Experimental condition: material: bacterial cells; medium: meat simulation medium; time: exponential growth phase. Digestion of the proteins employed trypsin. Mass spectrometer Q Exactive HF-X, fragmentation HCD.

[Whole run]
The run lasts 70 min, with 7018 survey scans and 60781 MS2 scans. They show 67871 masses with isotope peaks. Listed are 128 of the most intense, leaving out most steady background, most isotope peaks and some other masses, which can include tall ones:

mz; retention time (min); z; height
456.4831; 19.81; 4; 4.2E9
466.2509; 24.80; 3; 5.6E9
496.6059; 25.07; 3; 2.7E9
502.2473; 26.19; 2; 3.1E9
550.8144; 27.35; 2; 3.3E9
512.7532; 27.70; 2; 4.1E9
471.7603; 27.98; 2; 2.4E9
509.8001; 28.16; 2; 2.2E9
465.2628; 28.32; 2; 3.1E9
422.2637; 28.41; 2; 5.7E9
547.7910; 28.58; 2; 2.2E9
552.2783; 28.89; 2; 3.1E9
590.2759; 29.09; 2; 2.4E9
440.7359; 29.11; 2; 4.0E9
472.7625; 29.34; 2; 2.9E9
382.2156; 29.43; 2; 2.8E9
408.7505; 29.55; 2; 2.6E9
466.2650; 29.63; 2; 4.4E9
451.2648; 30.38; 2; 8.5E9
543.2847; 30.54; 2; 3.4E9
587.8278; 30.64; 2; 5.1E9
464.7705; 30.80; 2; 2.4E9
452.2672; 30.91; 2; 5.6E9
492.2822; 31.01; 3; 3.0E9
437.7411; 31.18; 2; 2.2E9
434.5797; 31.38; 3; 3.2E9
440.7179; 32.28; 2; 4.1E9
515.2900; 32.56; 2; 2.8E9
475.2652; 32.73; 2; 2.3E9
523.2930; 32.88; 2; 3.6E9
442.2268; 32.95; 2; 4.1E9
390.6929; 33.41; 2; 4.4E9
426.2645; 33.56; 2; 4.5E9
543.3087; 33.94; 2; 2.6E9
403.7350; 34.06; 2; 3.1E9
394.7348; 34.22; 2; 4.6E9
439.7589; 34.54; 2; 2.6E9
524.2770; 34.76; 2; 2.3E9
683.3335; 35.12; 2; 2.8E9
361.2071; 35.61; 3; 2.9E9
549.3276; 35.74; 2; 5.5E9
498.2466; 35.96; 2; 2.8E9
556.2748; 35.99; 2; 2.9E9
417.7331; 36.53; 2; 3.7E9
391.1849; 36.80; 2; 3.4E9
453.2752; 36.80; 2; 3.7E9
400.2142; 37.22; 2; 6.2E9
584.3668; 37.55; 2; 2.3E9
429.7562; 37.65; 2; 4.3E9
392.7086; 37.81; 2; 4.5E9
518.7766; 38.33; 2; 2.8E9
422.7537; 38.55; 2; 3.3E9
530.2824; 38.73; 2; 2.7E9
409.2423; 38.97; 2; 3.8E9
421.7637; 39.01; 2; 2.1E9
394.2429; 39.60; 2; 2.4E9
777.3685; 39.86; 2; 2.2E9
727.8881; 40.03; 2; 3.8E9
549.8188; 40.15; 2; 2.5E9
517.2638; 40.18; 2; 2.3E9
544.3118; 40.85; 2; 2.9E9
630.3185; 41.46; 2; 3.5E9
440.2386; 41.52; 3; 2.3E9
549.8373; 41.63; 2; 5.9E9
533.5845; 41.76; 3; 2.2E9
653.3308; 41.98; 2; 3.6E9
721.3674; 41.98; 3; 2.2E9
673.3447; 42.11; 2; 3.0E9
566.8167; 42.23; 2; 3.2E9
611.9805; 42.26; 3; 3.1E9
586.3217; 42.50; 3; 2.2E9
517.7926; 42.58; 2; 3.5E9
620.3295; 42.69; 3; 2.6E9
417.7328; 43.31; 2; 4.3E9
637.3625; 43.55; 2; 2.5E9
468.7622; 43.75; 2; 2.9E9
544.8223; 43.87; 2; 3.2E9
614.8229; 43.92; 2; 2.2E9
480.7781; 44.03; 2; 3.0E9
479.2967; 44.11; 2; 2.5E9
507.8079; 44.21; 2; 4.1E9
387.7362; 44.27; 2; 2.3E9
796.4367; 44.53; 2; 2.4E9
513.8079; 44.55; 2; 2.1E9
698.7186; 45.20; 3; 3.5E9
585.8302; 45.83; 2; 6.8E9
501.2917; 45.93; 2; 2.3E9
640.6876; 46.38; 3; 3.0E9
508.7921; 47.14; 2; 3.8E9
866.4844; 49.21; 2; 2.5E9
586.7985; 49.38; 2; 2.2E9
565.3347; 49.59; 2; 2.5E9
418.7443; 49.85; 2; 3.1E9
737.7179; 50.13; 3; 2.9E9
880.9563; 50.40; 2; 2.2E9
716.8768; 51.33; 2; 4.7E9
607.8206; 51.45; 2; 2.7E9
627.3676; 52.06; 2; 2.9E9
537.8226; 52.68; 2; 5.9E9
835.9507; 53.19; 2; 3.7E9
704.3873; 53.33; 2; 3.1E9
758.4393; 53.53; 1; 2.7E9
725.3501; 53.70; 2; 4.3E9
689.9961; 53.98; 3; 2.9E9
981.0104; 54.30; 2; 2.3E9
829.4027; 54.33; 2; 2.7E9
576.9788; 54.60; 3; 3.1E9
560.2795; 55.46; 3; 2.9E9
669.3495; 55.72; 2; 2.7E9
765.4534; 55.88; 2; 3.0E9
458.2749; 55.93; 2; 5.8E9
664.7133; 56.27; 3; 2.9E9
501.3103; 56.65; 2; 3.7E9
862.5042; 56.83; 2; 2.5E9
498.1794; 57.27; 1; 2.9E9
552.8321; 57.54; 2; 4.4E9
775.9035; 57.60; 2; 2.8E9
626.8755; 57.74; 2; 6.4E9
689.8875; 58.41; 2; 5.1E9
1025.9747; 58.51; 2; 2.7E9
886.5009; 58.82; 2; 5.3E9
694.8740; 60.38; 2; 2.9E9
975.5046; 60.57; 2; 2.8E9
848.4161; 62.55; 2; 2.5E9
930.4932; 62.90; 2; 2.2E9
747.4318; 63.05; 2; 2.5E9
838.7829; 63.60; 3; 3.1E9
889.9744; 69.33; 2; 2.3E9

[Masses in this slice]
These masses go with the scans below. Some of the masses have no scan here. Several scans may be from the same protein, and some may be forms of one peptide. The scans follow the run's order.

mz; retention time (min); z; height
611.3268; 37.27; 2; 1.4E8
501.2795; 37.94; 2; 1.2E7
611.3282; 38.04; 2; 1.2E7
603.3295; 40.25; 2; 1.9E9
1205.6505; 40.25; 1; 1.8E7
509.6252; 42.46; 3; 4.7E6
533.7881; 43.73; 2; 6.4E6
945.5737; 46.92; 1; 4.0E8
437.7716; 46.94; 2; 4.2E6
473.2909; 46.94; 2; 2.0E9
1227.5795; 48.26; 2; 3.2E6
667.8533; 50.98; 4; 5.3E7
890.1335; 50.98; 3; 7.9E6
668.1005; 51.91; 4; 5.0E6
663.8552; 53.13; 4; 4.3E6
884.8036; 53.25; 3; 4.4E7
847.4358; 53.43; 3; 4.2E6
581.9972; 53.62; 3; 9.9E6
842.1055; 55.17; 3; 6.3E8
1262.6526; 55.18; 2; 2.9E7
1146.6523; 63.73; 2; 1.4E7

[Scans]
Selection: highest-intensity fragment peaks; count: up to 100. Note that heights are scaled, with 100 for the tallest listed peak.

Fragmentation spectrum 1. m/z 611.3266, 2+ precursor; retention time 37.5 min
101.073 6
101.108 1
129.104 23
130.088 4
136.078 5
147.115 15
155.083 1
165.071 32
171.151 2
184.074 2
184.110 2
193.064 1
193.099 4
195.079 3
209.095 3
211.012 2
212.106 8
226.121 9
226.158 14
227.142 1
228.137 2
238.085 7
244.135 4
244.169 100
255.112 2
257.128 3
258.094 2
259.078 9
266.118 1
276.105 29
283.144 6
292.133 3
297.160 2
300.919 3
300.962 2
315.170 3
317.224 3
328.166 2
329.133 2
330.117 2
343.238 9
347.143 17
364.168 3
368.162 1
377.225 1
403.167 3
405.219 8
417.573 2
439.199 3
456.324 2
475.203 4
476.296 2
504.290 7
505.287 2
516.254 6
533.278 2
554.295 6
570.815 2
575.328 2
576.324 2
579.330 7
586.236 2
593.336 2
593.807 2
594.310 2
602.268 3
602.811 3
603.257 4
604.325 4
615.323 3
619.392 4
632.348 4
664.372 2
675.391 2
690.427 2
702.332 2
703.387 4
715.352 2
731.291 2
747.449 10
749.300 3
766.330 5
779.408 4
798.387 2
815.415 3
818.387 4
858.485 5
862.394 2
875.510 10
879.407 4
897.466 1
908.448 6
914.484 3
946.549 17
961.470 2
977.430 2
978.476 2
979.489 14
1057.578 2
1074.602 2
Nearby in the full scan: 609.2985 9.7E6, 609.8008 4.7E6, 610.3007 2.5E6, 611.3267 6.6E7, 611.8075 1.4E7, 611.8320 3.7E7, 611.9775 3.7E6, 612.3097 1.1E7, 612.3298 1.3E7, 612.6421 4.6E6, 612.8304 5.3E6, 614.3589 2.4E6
Top hit: M[Oxidation]QAQGAYLVPK, probability 0.99
Explained peaks: 147.115 y1 +K, 244.169 y2 +P, 343.238 y3 +V, 456.324 y4 +L, 619.392 y5 +Y, 690.427 y6 +A, 747.449 y7 +G, 875.510 y8 +Q, 946.549 y9 +A, 1074.602 y10 +Q, 276.105 b2 +M[Oxidation]Q, 347.143 b3 +A, 475.203 b4 +Q, 603.257 b6 +GA, 766.330 b7 +Y, 879.407 b8 +L, 978.476 b9 +V, 129.104 y1-H2O, 130.088 y1-NH3, 226.158 y2-H2O, 227.142 y2-NH3, 858.485 y8-NH3, 1057.578 y10-NH3, 212.106 b2-CH4SO, 258.094 b2-H2O, 259.078 b2-NH3, 283.144 b3-CH4SO, 329.133 b3-H2O, 330.117 b3-NH3, 586.236 b6-NH3, 702.332 b7-CH4SO, 749.300 b7-NH3, 815.415 b8-CH4SO, 862.394 b8-NH3, 914.484 b9-CH4SO, 579.330 p-CH4SO^2, 602.811 p-NH3^2, 257.128 int AQG, 292.133 int GAY, 328.166 int QAQ, 405.219 int GAYL, 101.073 imm. Q, 101.108 imm. K, 136.078 imm. Y
Likely also present: DKAEDAFEAVK/2 at m/z 611.81, with 315.170 b3, 317.224 y3, 593.336 y5, 664.372 y6, 779.408 y7, 908.448 y8, 977.430 b9, 979.489 y9

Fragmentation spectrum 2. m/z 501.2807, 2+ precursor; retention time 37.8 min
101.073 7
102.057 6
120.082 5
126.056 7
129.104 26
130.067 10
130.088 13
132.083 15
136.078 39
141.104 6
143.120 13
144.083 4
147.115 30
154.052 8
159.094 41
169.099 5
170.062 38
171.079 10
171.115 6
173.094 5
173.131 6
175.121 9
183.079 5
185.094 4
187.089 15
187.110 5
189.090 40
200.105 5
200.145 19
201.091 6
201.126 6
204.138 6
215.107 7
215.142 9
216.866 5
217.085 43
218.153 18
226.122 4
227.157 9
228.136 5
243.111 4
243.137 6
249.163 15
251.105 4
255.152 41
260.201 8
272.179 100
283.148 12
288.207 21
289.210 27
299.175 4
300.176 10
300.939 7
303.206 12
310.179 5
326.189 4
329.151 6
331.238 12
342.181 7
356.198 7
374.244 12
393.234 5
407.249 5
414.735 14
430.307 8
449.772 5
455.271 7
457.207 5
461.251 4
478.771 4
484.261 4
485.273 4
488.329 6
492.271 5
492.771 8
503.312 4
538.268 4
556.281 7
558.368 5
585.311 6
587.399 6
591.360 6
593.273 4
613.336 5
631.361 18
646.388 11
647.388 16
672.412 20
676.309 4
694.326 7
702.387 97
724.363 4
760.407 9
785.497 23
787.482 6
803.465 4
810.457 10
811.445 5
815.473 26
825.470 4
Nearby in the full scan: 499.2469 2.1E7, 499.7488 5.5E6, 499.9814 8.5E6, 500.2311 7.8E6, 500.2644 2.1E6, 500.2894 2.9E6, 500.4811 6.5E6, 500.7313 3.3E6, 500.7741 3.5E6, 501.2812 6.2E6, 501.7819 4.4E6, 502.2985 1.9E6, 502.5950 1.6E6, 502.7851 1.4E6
Top hit: WIAEQAGVK, probability 0.99
Explained peaks: 147.115 y1 +K, 303.206 y3 +GV, 374.244 y4 +A, 702.387 y7 +AEQ, 815.473 y8 +I, 300.176 b2 +WI, 129.104 y1-H2O, 130.088 y1-NH3, 485.273 y5-NH3, 613.336 y6-H2O, 272.179 a2, 492.271 p-H2O^2, 492.771 p-NH3^2, 228.136 int AGV, 329.151 int AEQ, 356.198 int QAGV, 101.073 imm. Q, 102.057 imm. E, 159.094 imm. W
Likely also present: SGRYETYGPALYK/3 at m/z 502.26, with 310.179 y2, 591.360 y5, 593.273 b5, 694.326 b6, 811.445 y7

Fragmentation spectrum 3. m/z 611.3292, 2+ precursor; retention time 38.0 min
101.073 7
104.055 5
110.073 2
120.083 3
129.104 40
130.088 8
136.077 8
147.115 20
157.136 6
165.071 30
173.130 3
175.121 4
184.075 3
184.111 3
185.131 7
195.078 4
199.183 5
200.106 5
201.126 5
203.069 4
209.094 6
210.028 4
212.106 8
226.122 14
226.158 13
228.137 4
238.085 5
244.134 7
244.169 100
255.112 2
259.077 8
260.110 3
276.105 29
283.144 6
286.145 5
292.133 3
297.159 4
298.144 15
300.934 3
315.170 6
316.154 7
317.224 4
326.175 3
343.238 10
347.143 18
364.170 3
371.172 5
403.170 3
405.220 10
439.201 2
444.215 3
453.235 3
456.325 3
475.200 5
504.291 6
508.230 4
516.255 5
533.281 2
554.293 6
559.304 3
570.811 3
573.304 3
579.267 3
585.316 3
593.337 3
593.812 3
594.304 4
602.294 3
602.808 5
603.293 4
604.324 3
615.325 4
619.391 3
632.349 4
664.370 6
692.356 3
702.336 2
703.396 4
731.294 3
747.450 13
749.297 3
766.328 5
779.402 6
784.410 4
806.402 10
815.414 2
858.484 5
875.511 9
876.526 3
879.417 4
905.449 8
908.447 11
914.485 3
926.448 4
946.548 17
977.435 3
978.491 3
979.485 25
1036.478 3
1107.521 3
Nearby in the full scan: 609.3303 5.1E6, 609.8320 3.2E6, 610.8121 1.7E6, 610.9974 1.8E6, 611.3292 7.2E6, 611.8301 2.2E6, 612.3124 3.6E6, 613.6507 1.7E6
Same precursor as scan 1 and at about the same time. Shared peaks include that scan's y1, y2, y3, y4, y5, y7, y8 and y9.
Top hit: M[Oxidation]QAQGAYLVPK, probability 0.99
Explained peaks: 147.115 y1 +K, 244.169 y2 +P, 343.238 y3 +V, 456.325 y4 +L, 619.391 y5 +Y, 747.450 y7 +GA, 875.511 y8 +Q, 946.548 y9 +A, 276.105 b2 +M[Oxidation]Q, 347.143 b3 +A, 475.200 b4 +Q, 766.328 b7 +GAY, 879.417 b8 +L, 978.491 b9 +V, 129.104 y1-H2O, 130.088 y1-NH3, 226.158 y2-H2O, 858.484 y8-NH3, 212.106 b2-CH4SO, 259.077 b2-NH3, 283.144 b3-CH4SO, 749.297 b7-NH3, 815.414 b8-CH4SO, 914.485 b9-CH4SO, 602.808 p-NH3^2, 292.133 int GAY, 405.220 int GAYL, 101.073 imm. Q, 104.055 imm. M, 136.077 imm. Y
Likely also present: DKAEDAFEAVK/2 at m/z 611.81, with 244.134 b2, 315.170 b3, 317.224 y3, 444.215 b4, 593.337 y5, 779.402 y7, 908.447 y8, 977.435 b9, 979.485 y9

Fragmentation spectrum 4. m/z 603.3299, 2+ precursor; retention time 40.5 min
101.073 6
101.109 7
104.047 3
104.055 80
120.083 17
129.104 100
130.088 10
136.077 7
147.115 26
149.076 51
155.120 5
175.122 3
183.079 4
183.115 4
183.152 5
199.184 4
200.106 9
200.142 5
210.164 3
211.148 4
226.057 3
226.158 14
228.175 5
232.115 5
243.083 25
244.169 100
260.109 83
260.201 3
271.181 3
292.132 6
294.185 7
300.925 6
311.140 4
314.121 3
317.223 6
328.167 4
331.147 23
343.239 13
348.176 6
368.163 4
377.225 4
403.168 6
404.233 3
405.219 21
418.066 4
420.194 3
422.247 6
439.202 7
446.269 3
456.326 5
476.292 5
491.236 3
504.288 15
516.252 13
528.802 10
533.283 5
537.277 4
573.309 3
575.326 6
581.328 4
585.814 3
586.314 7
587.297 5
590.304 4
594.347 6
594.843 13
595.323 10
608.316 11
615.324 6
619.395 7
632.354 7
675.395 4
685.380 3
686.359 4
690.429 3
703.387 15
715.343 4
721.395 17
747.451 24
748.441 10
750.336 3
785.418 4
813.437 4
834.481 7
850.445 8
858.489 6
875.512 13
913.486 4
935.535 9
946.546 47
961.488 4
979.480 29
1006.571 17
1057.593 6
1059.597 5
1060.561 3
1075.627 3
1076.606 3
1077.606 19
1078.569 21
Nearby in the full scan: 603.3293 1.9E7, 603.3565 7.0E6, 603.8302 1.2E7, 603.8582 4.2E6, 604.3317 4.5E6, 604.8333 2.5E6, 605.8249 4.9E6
Compared with scan 1, the neutral mass is about 15.99 Da lighter. The peaks in common include that scan's y2, y3, y4, y5, y6, y7, y8 and y9. Moved by the same mass: that scan's b2 to 260.109, b3 to 331.147, b7 to 750.336.
Top hit: MQAQGAYLVPK, probability 0.99
Explained peaks: 147.115 y1 +K, 244.169 y2 +P, 343.239 y3 +V, 456.326 y4 +L, 619.395 y5 +Y, 690.429 y6 +A, 747.451 y7 +G, 875.512 y8 +Q, 946.546 y9 +A, 260.109 b2 +MQ, 331.147 b3 +A, 750.336 b7, 129.104 y1-H2O, 130.088 y1-NH3, 226.158 y2-H2O, 858.489 y8-NH3, 1057.593 y10-NH3, 243.083 b2-NH3, 314.121 b3-NH3, 232.115 a2, 292.132 int GAY, 328.167 int QAQ, 405.219 int GAYL, 420.194 int QGAY, 101.073 imm. Q, 101.109 imm. K, 104.055 imm. M, 136.077 imm. Y
Likely also present: KAATLFQEGLK/2 at m/z 603.36, with 200.142 b2, 260.201 y2, 271.181 b3, 317.223 y3, 446.269 y4, 721.395 y6, 834.481 y7, 935.535 y8, 1006.571 y9, 1059.597 b10, 1077.606 y10

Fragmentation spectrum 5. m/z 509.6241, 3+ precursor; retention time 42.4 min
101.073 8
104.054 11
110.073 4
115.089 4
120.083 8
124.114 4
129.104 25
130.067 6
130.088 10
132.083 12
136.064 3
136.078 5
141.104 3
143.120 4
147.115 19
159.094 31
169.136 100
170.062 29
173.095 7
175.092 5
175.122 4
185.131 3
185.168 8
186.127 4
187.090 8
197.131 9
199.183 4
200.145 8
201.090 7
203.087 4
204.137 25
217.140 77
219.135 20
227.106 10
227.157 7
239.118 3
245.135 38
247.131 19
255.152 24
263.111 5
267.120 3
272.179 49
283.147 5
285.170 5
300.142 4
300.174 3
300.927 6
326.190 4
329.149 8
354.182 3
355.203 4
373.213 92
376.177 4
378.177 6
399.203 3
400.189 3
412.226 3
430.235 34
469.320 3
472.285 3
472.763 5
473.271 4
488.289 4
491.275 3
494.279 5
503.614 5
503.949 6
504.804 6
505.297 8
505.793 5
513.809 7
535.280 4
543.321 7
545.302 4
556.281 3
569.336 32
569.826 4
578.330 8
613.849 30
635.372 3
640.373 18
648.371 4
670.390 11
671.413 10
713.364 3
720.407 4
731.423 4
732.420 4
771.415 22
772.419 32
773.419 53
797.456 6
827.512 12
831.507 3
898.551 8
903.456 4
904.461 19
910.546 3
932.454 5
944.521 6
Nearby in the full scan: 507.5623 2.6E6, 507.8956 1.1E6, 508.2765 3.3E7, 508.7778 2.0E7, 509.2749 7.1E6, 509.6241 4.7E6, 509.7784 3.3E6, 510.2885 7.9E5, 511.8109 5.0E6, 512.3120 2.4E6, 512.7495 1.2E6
Top hit: WIAEQAGVKIPEGK via the M+1 peak, probability 0.99
Explained peaks: 147.115 y1 +K, 204.137 y2 +G, 430.235 y4 +PE, 543.321 y5 +I, 671.413 y6 +K, 827.512 y8 +GV, 898.551 y9 +A, 513.809 y10^2 +Q, 578.330 y11^2 +E, 613.849 y12^2 +A, 670.390 y13^2 +I, 300.174 b2 +WI, 129.104 y1-H2O, 130.088 y1-NH3, 186.127 y2-H2O, 412.226 y4-H2O, 504.804 y10-H2O^2, 505.297 y10-NH3^2, 272.179 a2, 503.614 p-NH3^3, 329.149 int AEQ, 400.189 int AEQA, 101.073 imm. Q, 159.094 imm. W, 503.949 p-NH3^3 isotope

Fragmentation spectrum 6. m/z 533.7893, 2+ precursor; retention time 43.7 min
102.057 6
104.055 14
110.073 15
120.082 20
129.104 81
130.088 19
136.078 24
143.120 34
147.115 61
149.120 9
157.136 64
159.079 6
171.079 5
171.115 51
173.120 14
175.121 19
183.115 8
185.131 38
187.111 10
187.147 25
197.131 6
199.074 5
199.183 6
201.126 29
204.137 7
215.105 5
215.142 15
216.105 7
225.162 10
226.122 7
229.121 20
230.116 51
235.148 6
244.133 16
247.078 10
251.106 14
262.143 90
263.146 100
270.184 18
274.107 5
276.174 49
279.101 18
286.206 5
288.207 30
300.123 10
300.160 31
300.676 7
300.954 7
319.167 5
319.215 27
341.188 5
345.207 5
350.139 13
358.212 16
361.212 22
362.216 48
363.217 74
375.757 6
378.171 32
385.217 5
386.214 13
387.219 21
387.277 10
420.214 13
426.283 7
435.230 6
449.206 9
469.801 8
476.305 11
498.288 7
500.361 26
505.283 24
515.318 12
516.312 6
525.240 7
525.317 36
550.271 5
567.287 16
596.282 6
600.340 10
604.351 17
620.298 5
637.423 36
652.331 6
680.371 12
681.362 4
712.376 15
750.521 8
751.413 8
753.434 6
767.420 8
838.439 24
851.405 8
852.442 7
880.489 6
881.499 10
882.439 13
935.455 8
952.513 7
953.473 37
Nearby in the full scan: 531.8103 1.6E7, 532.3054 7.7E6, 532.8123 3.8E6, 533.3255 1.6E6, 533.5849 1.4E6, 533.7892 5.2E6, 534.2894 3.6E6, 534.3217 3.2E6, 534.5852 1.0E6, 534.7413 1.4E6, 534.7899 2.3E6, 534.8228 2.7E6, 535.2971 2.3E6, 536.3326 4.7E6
Top hit: IADYVFKPN, probability 0.99
Explained peaks: 230.116 y2 +PN, 358.212 y3 +K, 505.283 y4 +F, 604.351 y5 +V, 767.420 y6 +Y, 882.439 y7 +D, 953.473 y8 +A, 185.131 b2 +IA, 300.160 b3 +D, 341.188 y3-NH3, 157.136 a2, 120.082 imm. F, 136.078 imm. Y

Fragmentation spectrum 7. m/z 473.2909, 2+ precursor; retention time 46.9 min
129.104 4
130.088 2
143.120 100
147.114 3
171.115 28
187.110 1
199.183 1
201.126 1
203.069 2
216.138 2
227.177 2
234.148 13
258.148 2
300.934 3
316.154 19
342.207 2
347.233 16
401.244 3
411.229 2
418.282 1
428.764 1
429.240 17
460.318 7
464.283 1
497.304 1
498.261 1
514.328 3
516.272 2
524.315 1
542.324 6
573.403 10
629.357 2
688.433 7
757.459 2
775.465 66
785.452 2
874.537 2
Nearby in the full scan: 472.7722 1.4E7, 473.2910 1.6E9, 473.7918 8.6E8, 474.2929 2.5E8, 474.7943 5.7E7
Top hit: AVSDLLLSK, probability 0.99
Explained peaks: 147.114 y1 +K, 234.148 y2 +S, 347.233 y3 +L, 460.318 y4 +L, 573.403 y5 +L, 688.433 y6 +D, 775.465 y7 +S, 874.537 y8 +V, 171.115 b2 +AV, 258.148 b3 +S, 129.104 y1-H2O, 130.088 y1-NH3, 216.138 y2-H2O, 757.459 y7-H2O, 428.764 y8-H2O^2, 143.120 a2, 464.283 p-H2O^2, 187.110 int VS, 199.183 int LL-CO, 201.126 int LS, 203.069 int SD, 227.177 int LL, 316.154 int SDL, 342.207 int DLL, 429.240 int SDLL

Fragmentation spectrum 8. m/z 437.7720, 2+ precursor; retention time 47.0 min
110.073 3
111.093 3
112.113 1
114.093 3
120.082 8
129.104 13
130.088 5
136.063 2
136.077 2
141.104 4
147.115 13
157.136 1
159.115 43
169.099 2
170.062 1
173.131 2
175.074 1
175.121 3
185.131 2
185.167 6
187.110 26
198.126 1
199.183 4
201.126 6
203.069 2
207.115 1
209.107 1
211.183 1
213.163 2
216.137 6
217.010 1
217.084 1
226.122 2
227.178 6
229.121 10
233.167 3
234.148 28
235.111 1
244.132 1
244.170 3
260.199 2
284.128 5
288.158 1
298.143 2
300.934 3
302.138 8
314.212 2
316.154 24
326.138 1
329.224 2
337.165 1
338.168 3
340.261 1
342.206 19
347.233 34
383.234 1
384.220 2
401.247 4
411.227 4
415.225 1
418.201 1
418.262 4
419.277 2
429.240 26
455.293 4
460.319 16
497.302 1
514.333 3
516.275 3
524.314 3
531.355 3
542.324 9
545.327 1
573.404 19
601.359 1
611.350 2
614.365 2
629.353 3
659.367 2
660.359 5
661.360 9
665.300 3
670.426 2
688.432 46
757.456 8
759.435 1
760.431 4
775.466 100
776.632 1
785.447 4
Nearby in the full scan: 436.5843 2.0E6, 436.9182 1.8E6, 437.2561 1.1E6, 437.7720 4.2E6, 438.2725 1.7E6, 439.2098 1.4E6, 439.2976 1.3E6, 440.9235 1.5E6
Compared with scan 7, this peptide measures about 71.04 Da lighter. The two peak together, so the shorter may have broken off the longer in the ion source. Shared peaks include that scan's y1, y2, y3, y4, y5, y6 and y7. Shifted by that mass: that scan's b3 to 187.110 (b2 here).
Top hit: VSDLLLSK, probability 0.99
Explained peaks: 147.115 y1 +K, 234.148 y2 +S, 347.233 y3 +L, 460.319 y4 +L, 573.404 y5 +L, 688.432 y6 +D, 775.466 y7 +S, 187.110 b2 +VS, 302.138 b3 +D, 415.225 b4 +L, 129.104 y1-H2O, 130.088 y1-NH3, 216.137 y2-H2O, 329.224 y3-H2O, 670.426 y6-H2O, 757.456 y7-H2O, 169.099 b2-H2O, 284.128 b3-H2O, 159.115 a2, 173.131 int LS-CO, 175.074 int SD-CO, 199.183 int LL-CO, 201.126 int LS, 203.069 int SD, 227.178 int LL, 229.121 int DL, 298.143 int SDL-H2O, 314.212 int LLS, 316.154 int SDL, 342.206 int DLL, 429.240 int SDLL, 455.293 int DLLL

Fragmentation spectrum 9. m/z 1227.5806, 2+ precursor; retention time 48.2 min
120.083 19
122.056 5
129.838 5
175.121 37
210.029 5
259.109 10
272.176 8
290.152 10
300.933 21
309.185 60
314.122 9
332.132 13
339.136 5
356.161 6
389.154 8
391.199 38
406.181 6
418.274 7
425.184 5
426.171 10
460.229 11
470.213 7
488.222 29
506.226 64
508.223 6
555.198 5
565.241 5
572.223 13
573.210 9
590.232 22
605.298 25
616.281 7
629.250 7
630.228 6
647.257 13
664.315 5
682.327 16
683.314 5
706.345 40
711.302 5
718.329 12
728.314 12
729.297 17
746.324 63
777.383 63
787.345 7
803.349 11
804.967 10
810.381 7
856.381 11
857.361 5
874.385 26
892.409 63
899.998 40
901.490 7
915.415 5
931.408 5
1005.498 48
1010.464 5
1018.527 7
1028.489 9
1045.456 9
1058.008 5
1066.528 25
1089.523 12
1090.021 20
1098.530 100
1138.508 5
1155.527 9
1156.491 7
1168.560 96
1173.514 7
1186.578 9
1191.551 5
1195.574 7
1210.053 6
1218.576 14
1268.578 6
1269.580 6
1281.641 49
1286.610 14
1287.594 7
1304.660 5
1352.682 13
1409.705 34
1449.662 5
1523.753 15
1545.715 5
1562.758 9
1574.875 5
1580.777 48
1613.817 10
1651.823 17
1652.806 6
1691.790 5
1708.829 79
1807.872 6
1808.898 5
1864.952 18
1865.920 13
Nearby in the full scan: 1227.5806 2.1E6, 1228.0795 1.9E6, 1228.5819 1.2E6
Top hit: SGNPSM[Oxidation]GVGAGNGAIYLDATVDTDR, probability 0.99
Explained peaks: 175.121 y1 +R, 290.152 y2 +D, 391.199 y3 +T, 506.226 y4 +D, 605.298 y5 +V, 706.345 y6 +T, 777.383 y7 +A, 892.409 y8 +D, 1005.498 y9 +L, 1168.560 y10 +Y, 1281.641 y11 +I, 1352.682 y12 +A, 1409.705 y13 +G, 1523.753 y14 +N, 1580.777 y15 +G, 1651.823 y16 +A, 1708.829 y17 +G, 1864.952 y19 +GV, 1098.530 y22^2 +PSM[Oxidation], 259.109 b3 +SGN, 356.161 b4 +P, 590.232 b6 +SM[Oxidation], 647.257 b7 +G, 746.324 b8 +V, 803.349 b9 +G, 874.385 b10 +A, 931.408 b11 +G, 1045.456 b12 +N, 1173.514 b14 +GA, 1286.610 b15 +I, 1449.662 b16 +Y, 488.222 y4-H2O, 1562.758 y15-H2O, 1691.790 y17-NH3, 1066.528 y22-CH4SO^2, 1089.523 y22-H2O^2, 1090.021 y22-NH3^2, 339.136 b4-NH3, 425.184 b5-H2O, 426.171 b5-NH3, 572.223 b6-H2O, 573.210 b6-NH3, 629.250 b7-H2O, 630.228 b7-NH3, 682.327 b8-CH4SO, 728.314 b8-H2O, 729.297 b8-NH3, 810.381 b10-CH4SO, 856.381 b10-H2O, 857.361 b10-NH3, 1156.491 b14-NH3, 1268.578 b15-H2O, 1269.580 b15-NH3, 1545.715 b17-NH3, 718.329 a8, 1195.574 p-CH4SO^2, 1218.576 p-H2O^2, 314.122 int PSM[Oxidation]-H2O, 332.132 int PSM[Oxidation], 389.154 int PSM[Oxidation]G

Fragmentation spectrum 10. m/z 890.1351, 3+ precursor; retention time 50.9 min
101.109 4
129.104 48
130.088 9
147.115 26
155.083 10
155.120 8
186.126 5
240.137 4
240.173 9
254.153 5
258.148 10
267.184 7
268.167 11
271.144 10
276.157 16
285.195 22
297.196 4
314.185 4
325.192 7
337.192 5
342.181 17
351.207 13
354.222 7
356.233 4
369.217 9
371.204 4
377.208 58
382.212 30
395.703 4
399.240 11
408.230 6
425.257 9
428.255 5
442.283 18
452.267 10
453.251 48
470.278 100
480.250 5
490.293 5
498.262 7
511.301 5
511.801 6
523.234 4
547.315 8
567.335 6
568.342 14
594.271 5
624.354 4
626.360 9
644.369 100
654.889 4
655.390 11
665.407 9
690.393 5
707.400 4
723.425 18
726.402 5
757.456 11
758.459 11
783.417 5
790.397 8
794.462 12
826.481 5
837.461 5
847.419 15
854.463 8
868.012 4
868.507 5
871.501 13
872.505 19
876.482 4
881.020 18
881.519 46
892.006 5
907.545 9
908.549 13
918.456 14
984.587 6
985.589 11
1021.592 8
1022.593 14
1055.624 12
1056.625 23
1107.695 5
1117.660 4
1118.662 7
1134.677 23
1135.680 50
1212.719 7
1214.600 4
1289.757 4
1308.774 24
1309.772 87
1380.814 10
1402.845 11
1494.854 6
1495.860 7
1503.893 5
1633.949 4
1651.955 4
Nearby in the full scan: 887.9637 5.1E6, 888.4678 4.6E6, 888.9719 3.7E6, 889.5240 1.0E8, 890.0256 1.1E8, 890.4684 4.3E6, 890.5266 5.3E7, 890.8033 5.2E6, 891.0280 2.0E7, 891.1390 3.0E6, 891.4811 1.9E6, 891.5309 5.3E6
Top hit: KIADYVFKPNAEGFGIAGPVAGM[Oxidation]SGR, probability 0.90
Explained peaks: 523.234 y5, 594.271 y6 +A, 790.397 y8 +PV, 395.703 y8^2, 847.419 y9 +G, 918.456 y10 +A, 428.255 b4, 690.393 b6 +YV, 837.461 b7 +F, 624.354 b11^2, 726.402 y8-CH4SO, 783.417 y9-CH4SO, 854.463 y10-CH4SO, 101.109 a1
Likely also present: KGVNAPGVAINLPGITEK/2 at m/z 889.52, with 147.115 y1, 186.126 b2, 276.157 y2, 285.195 b3, 377.208 y3, 399.240 b4, 470.278 b5, 490.293 y4, 547.315 y5, 567.335 b6, 644.369 y6, 723.425 b8, 757.456 y7, 794.462 b9, 871.501 y8, 907.545 b10, 984.587 y9, 1021.592 b11, 1055.624 y10, 1134.677 b12, 1308.774 y13

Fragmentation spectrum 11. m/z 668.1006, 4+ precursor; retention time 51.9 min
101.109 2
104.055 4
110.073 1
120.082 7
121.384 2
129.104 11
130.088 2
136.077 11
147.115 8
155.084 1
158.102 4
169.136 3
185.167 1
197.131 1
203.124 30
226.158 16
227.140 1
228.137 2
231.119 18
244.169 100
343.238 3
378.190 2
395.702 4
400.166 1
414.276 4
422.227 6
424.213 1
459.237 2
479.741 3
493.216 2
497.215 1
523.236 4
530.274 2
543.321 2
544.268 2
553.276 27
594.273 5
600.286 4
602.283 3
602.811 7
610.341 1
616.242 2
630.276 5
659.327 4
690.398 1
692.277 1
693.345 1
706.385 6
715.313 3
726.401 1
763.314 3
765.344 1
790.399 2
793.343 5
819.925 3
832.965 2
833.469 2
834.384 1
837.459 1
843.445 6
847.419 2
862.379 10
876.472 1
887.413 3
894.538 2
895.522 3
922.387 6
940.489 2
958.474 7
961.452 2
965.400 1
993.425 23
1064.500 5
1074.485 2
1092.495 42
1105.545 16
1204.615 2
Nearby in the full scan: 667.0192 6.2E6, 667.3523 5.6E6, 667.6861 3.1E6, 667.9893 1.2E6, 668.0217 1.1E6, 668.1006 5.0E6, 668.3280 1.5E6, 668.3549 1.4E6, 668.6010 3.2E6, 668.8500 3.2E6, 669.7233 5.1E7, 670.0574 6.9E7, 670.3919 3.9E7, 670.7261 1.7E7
Relative to scan 10, this peptide measures about 0.99 Da heavier. Recurring here: that scan's b7, y5, y6, y8, y8^2 and y9.
Top hit: KIADYVFKPN[Deamidated]AEGFGIAGPVAGM[Oxidation]SGR, probability 0.80
Explained peaks: 523.236 y5, 594.273 y6 +A, 693.345 y7 +V, 790.399 y8 +P, 395.702 y8^2, 847.419 y9 +G, 424.213 y9^2, 837.459 b7, 819.925 b15^2, 876.472 b16^2 +I, 940.489 b18^2 +AG, 459.237 y5-CH4SO, 530.274 y6-CH4SO, 726.401 y8-CH4SO, 101.109 a1, 104.055 imm. M, 120.082 imm. F, 136.077 imm. Y

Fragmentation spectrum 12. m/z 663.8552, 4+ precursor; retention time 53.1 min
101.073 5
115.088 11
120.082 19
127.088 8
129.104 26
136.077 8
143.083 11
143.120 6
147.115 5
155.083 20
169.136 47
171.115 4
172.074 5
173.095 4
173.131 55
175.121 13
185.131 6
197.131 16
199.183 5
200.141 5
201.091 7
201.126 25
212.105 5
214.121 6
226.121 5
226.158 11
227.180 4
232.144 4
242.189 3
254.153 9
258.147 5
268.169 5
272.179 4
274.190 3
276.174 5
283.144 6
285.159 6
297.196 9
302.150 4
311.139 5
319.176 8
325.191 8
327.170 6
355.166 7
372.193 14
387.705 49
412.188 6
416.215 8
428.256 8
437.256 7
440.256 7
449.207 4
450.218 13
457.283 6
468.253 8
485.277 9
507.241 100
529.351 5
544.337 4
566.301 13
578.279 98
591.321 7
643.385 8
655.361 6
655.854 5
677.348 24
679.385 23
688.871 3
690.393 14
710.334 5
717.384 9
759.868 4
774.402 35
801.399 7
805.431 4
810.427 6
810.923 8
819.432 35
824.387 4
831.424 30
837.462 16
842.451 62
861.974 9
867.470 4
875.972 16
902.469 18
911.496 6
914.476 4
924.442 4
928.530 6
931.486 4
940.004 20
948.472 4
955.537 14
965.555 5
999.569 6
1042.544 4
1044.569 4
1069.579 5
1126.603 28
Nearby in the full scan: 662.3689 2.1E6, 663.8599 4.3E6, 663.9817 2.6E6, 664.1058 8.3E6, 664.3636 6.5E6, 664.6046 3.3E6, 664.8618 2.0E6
Against scan 10, this peptide measures about 15.99 Da lighter. Shared peaks include scan 10's b4, b6 and b7. Moved by the same mass, divided by the ion's charge: that scan's y5 to 507.241, y6 to 578.279, y8 to 774.402, y8^2 to 387.705, y9 to 831.424.
Top hit: KIADYVFKPNAEGFGIAGPVAGMSGR, probability 0.99
Explained peaks: 175.121 y1 +R, 232.144 y2 +G, 319.176 y3 +S, 450.218 y4 +M, 507.241 y5 +G, 578.279 y6 +A, 677.348 y7 +V, 774.402 y8 +P, 387.705 y8^2, 831.424 y9 +G, 416.215 y9^2, 902.469 y10 +A, 242.189 b2 +KI, 428.256 b4 +AD, 591.321 b5 +Y, 690.393 b6 +V, 837.462 b7 +F, 965.555 b8 +K, 688.871 b12^2, 717.384 b13^2 +G, 819.432 b15^2 +FG, 875.972 b16^2 +I, 911.496 b17^2 +A, 940.004 b18^2 +G, 302.150 y3-NH3, 810.427 b15-H2O^2, 810.923 b15-NH3^2, 931.486 b18-NH3^2, 127.088 int GP-CO, 143.120 int GI-CO, 155.083 int GP, 169.136 int PV-CO, 171.115 int GI, 173.095 int AE-CO, 185.131 int IA, 197.131 int PV, 201.091 int AE, 212.105 int PN, 226.121 int AGP, 226.158 int KP, 254.153 int GPV, 268.169 int PVA, 276.174 int FK, 283.144 int PNA, 325.191 int AGPV, 412.188 int PNAE, 449.207 int ADYV, 120.082 imm. F, 136.077 imm. Y

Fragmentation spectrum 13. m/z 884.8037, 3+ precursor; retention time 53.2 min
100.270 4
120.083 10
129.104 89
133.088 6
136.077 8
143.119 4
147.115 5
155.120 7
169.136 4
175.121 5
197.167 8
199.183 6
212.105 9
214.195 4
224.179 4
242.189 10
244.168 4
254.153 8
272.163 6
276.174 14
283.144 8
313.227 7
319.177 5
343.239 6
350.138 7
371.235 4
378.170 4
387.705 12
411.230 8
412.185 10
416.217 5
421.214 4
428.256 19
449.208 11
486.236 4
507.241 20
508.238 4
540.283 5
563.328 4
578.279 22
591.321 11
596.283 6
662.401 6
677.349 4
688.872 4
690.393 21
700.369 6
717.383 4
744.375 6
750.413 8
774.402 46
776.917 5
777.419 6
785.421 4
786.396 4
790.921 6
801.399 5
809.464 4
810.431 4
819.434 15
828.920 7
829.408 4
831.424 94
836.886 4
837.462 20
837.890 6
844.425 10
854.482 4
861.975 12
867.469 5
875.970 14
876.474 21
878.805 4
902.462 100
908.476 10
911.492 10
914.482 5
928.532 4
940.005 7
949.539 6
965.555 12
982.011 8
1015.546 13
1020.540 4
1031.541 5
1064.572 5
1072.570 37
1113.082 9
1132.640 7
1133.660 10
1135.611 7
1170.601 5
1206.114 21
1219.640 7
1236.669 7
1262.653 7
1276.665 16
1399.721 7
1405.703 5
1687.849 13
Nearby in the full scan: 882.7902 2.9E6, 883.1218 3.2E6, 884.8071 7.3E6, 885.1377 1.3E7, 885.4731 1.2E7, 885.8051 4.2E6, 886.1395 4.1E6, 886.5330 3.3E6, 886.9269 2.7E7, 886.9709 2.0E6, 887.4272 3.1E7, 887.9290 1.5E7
The same neutral mass as scan 12, at another charge and at about the same time. Shared peaks include scan 12's y5, y6, y7, y8, y8^2, y9, y9^2 and y10.
Top hit: KIADYVFKPNAEGFGIAGPVAGMSGR, probability 0.99
Explained peaks: 175.121 y1 +R, 319.177 y3 +SG, 507.241 y5 +GM, 578.279 y6 +A, 677.349 y7 +V, 774.402 y8 +P, 387.705 y8^2, 831.424 y9 +G, 416.217 y9^2, 902.462 y10 +A, 1015.546 y11 +I, 1072.570 y12 +G, 1219.640 y13 +F, 1276.665 y14 +G, 1405.703 y15 +E, 1687.849 y18 +PNA, 844.425 y18^2, 908.476 y19^2 +K, 982.011 y20^2 +F, 1031.541 y21^2 +V, 1113.082 y22^2 +Y, 1170.601 y23^2 +D, 1206.114 y24^2 +A, 1262.653 y25^2 +I, 242.189 b2 +KI, 313.227 b3 +A, 428.256 b4 +D, 591.321 b5 +Y, 690.393 b6 +V, 837.462 b7 +F, 965.555 b8 +K, 688.872 b12^2, 717.383 b13^2 +G, 790.921 b14^2 +F, 819.434 b15^2 +G, 875.970 b16^2 +I, 911.492 b17^2 +A, 940.005 b18^2 +G, 224.179 b2-H2O, 411.230 b4-NH3, 810.431 b15-H2O^2, 1064.572 b21-H2O^2, 214.195 a2, 563.328 a5, 662.401 a6, 809.464 a7, 878.805 p-H2O^3, 212.105 int PN, 254.153 int GPV, 276.174 int FK, 283.144 int PNA, 350.138 int ADY, 378.170 int DYV, 412.185 int PNAE, 449.208 int ADYV, 120.083 imm. F, 136.077 imm. Y, 876.474 b16^2 isotope

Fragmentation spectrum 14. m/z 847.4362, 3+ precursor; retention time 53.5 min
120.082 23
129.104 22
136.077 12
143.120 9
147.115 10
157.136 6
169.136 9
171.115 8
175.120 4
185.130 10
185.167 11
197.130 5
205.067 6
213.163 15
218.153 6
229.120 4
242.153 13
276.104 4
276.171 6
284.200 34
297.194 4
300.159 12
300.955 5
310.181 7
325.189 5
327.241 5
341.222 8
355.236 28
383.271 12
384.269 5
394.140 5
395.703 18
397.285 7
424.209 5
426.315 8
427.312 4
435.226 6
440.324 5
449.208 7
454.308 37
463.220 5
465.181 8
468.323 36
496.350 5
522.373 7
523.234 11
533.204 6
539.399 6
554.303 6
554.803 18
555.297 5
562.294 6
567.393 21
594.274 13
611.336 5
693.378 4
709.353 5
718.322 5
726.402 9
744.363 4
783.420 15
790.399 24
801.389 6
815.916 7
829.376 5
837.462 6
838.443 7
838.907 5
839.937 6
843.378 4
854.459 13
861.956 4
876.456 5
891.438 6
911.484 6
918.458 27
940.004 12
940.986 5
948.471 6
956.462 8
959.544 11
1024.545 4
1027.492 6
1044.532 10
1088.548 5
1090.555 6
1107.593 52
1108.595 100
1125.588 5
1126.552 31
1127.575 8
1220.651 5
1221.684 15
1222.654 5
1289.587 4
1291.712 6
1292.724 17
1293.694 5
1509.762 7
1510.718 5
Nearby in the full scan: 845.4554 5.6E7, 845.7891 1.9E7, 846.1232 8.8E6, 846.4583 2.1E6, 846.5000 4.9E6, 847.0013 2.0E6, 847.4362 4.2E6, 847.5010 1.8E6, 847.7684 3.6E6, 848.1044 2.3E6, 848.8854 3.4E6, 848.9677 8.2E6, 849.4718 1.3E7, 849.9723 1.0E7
Relative to scan 10, this peptide measures about 128.10 Da lighter. The peaks in common include scan 10's y5, y6, y8, y8^2 and y10. Moved by the same mass: scan 10's b4 to 300.159 (b3 here), b6 to 562.294 (b5 here).
Top hit: IADYVFKPNAEGFGIAGPVAGM[Oxidation]SGR, probability 0.99
Explained peaks: 175.120 y1 +R, 523.234 y5, 594.274 y6 +A, 790.399 y8 +PV, 395.703 y8^2, 424.209 y9^2 +G, 918.458 y10 +A, 185.130 b2 +IA, 300.159 b3 +D, 463.220 b4 +Y, 562.294 b5 +V, 837.462 b7 +FK, 1509.762 b14, 726.402 y8-CH4SO, 783.420 y9-CH4SO, 854.459 y10-CH4SO, 838.443 b16-H2O^2, 157.136 a2, 435.226 a4, 120.082 imm. F, 136.077 imm. Y

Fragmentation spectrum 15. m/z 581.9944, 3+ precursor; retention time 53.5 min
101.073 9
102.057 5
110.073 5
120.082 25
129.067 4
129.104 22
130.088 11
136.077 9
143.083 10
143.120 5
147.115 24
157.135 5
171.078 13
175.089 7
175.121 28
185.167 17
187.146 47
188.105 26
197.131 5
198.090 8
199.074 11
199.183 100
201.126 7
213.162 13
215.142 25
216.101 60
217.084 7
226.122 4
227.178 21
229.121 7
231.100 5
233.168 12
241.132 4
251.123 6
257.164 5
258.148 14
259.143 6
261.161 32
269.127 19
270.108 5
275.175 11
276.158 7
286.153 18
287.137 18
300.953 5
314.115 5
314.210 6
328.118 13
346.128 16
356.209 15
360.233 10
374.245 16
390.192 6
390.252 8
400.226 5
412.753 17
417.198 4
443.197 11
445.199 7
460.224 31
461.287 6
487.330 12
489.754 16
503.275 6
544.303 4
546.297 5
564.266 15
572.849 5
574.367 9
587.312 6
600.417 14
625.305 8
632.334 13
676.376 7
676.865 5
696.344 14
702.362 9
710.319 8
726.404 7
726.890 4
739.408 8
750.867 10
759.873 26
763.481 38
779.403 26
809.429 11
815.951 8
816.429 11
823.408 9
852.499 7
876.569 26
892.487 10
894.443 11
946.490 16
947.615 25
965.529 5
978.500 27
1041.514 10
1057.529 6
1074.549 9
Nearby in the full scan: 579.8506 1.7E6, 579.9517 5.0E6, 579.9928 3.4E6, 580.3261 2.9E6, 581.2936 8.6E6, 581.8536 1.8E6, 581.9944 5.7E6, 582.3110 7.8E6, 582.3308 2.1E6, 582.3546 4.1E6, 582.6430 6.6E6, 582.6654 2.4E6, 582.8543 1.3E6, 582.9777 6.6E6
Top hit: IPEGKDVLLFELDQK, probability 0.90
Explained peaks: 147.115 y1 +K, 275.175 y2 +Q, 632.334 y5 +ELD, 779.403 y6 +F, 892.487 y7 +L, 815.951 y14^2, 544.303 y14^3, 739.408 b7, 852.499 b8 +L, 129.104 y1-H2O, 130.088 y1-NH3, 257.164 y2-H2O, 258.148 y2-NH3, 726.404 b13-H2O^2, 726.890 b13-NH3^2, 101.073 imm. Q, 102.057 imm. E, 120.082 imm. F
Likely also present: NTAIYLLINK/2 at m/z 581.85, with 216.101 b2, 261.161 y2, 287.137 b3, 374.245 y3, 400.226 b4, 487.330 y4, 600.417 y5, 676.376 b6, 763.481 y6, 876.569 y7

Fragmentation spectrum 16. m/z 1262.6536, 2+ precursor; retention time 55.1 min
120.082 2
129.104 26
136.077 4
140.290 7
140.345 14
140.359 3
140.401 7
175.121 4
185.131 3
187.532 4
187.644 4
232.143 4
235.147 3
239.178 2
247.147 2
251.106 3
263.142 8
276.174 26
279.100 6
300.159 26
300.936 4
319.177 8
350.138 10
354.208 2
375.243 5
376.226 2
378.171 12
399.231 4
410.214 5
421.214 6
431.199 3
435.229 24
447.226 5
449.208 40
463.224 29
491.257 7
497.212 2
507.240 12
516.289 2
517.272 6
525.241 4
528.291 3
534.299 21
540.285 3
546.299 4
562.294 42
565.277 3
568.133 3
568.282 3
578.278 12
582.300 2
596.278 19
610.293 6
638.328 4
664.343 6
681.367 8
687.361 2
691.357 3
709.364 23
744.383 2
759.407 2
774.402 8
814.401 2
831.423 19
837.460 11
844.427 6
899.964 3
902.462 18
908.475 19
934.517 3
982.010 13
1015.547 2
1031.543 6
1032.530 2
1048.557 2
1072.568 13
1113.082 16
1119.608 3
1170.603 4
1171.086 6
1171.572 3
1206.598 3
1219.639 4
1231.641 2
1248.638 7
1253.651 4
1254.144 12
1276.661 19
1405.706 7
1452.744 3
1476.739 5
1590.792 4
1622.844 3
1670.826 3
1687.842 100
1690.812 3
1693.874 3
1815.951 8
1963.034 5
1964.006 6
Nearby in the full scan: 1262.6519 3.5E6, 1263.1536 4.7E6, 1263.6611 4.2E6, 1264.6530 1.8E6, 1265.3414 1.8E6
Against scan 14, this peptide measures about 15.99 Da lighter. Shared peaks include scan 14's b2, b3, b4, b5, b7 and y1. Shifted by that mass: that scan's y5 to 507.240, y6 to 578.278, y8 to 774.402, y10 to 902.462.
Top hit: IADYVFKPNAEGFGIAGPVAGMSGR, probability 0.99
Explained peaks: 175.121 y1 +R, 232.143 y2 +G, 319.177 y3 +S, 507.240 y5 +GM, 578.278 y6 +A, 774.402 y8 +PV, 831.423 y9 +G, 902.462 y10 +A, 1015.547 y11 +I, 1072.568 y12 +G, 1219.639 y13 +F, 1276.661 y14 +G, 1405.706 y15 +E, 1476.739 y16 +A, 1590.792 y17 +N, 1687.842 y18 +P, 844.427 y18^2, 1815.951 y19 +K, 908.475 y19^2, 982.010 y20^2 +F, 1031.543 y21^2 +V, 1113.082 y22^2 +Y, 185.131 b2 +IA, 300.159 b3 +D, 463.224 b4 +Y, 562.294 b5 +V, 709.364 b6 +F, 837.460 b7 +K, 934.517 b8 +P, 1048.557 b9 +N, 1248.638 b11 +AE, 1452.744 b13 +GF, 1622.844 b15 +GI, 1693.874 b16 +A, 814.401 y9-NH3, 1670.826 y18-NH3, 899.964 y19-NH3^2, 691.357 b6-H2O, 435.229 a4, 534.299 a5, 681.367 a6, 1253.651 p-H2O^2, 1254.144 p-NH3^2, 235.147 int YV-CO, 247.147 int VF, 251.106 int DY-CO, 263.142 int YV, 276.174 int FK, 279.100 int DY, 350.138 int ADY, 375.243 int VFK, 378.171 int DYV, 410.214 int YVF, 449.208 int ADYV, 525.241 int DYVF, 120.082 imm. F, 136.077 imm. Y

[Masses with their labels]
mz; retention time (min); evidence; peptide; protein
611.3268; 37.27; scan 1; M[Oxidation]QAQGAYLVPK; adhE
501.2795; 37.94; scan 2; WIAEQAGVK; adhE
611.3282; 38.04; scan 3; M[Oxidation]QAQGAYLVPK; adhE
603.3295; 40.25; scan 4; MQAQGAYLVPK; adhE
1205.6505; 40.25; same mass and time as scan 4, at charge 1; MQAQGAYLVPK; adhE
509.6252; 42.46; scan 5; WIAEQAGVKIPEGK via the M+1 peak; adhE
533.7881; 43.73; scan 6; IADYVFKPN; adhE
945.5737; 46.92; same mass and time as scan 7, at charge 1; AVSDLLLSK; adhE
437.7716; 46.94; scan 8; VSDLLLSK; adhE
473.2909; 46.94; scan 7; AVSDLLLSK; adhE
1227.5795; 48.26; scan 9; SGNPSM[Oxidation]GVGAGNGAIYLDATVDTDR; adhE
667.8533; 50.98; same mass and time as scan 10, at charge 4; KIADYVFKPNAEGFGIAGPVAGM[Oxidation]SGR; adhE
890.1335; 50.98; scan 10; KIADYVFKPNAEGFGIAGPVAGM[Oxidation]SGR; adhE
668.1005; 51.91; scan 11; KIADYVFKPN[Deamidated]AEGFGIAGPVAGM[Oxidation]SGR (uncertain); adhE, if the peptide is right
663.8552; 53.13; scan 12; KIADYVFKPNAEGFGIAGPVAGMSGR; adhE
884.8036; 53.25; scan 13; KIADYVFKPNAEGFGIAGPVAGMSGR; adhE
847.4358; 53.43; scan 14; IADYVFKPNAEGFGIAGPVAGM[Oxidation]SGR; adhE
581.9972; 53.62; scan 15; IPEGKDVLLFELDQK; adhE
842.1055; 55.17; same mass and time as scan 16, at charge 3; IADYVFKPNAEGFGIAGPVAGMSGR; adhE
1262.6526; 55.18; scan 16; IADYVFKPNAEGFGIAGPVAGMSGR; adhE
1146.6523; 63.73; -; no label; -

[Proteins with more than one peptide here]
- Scans 1, 2, 3, 4, 5, 6, 7, 8, 9, 10, 12, 13, 14, 15 and 16: 10 peptides of Aldehyde-alcohol dehydrogenase (adhE, A0ABS7V234). These scans cover residues 226-259, 287-297 and 302-351 of its 900 residues. Scan 11 may belong here too.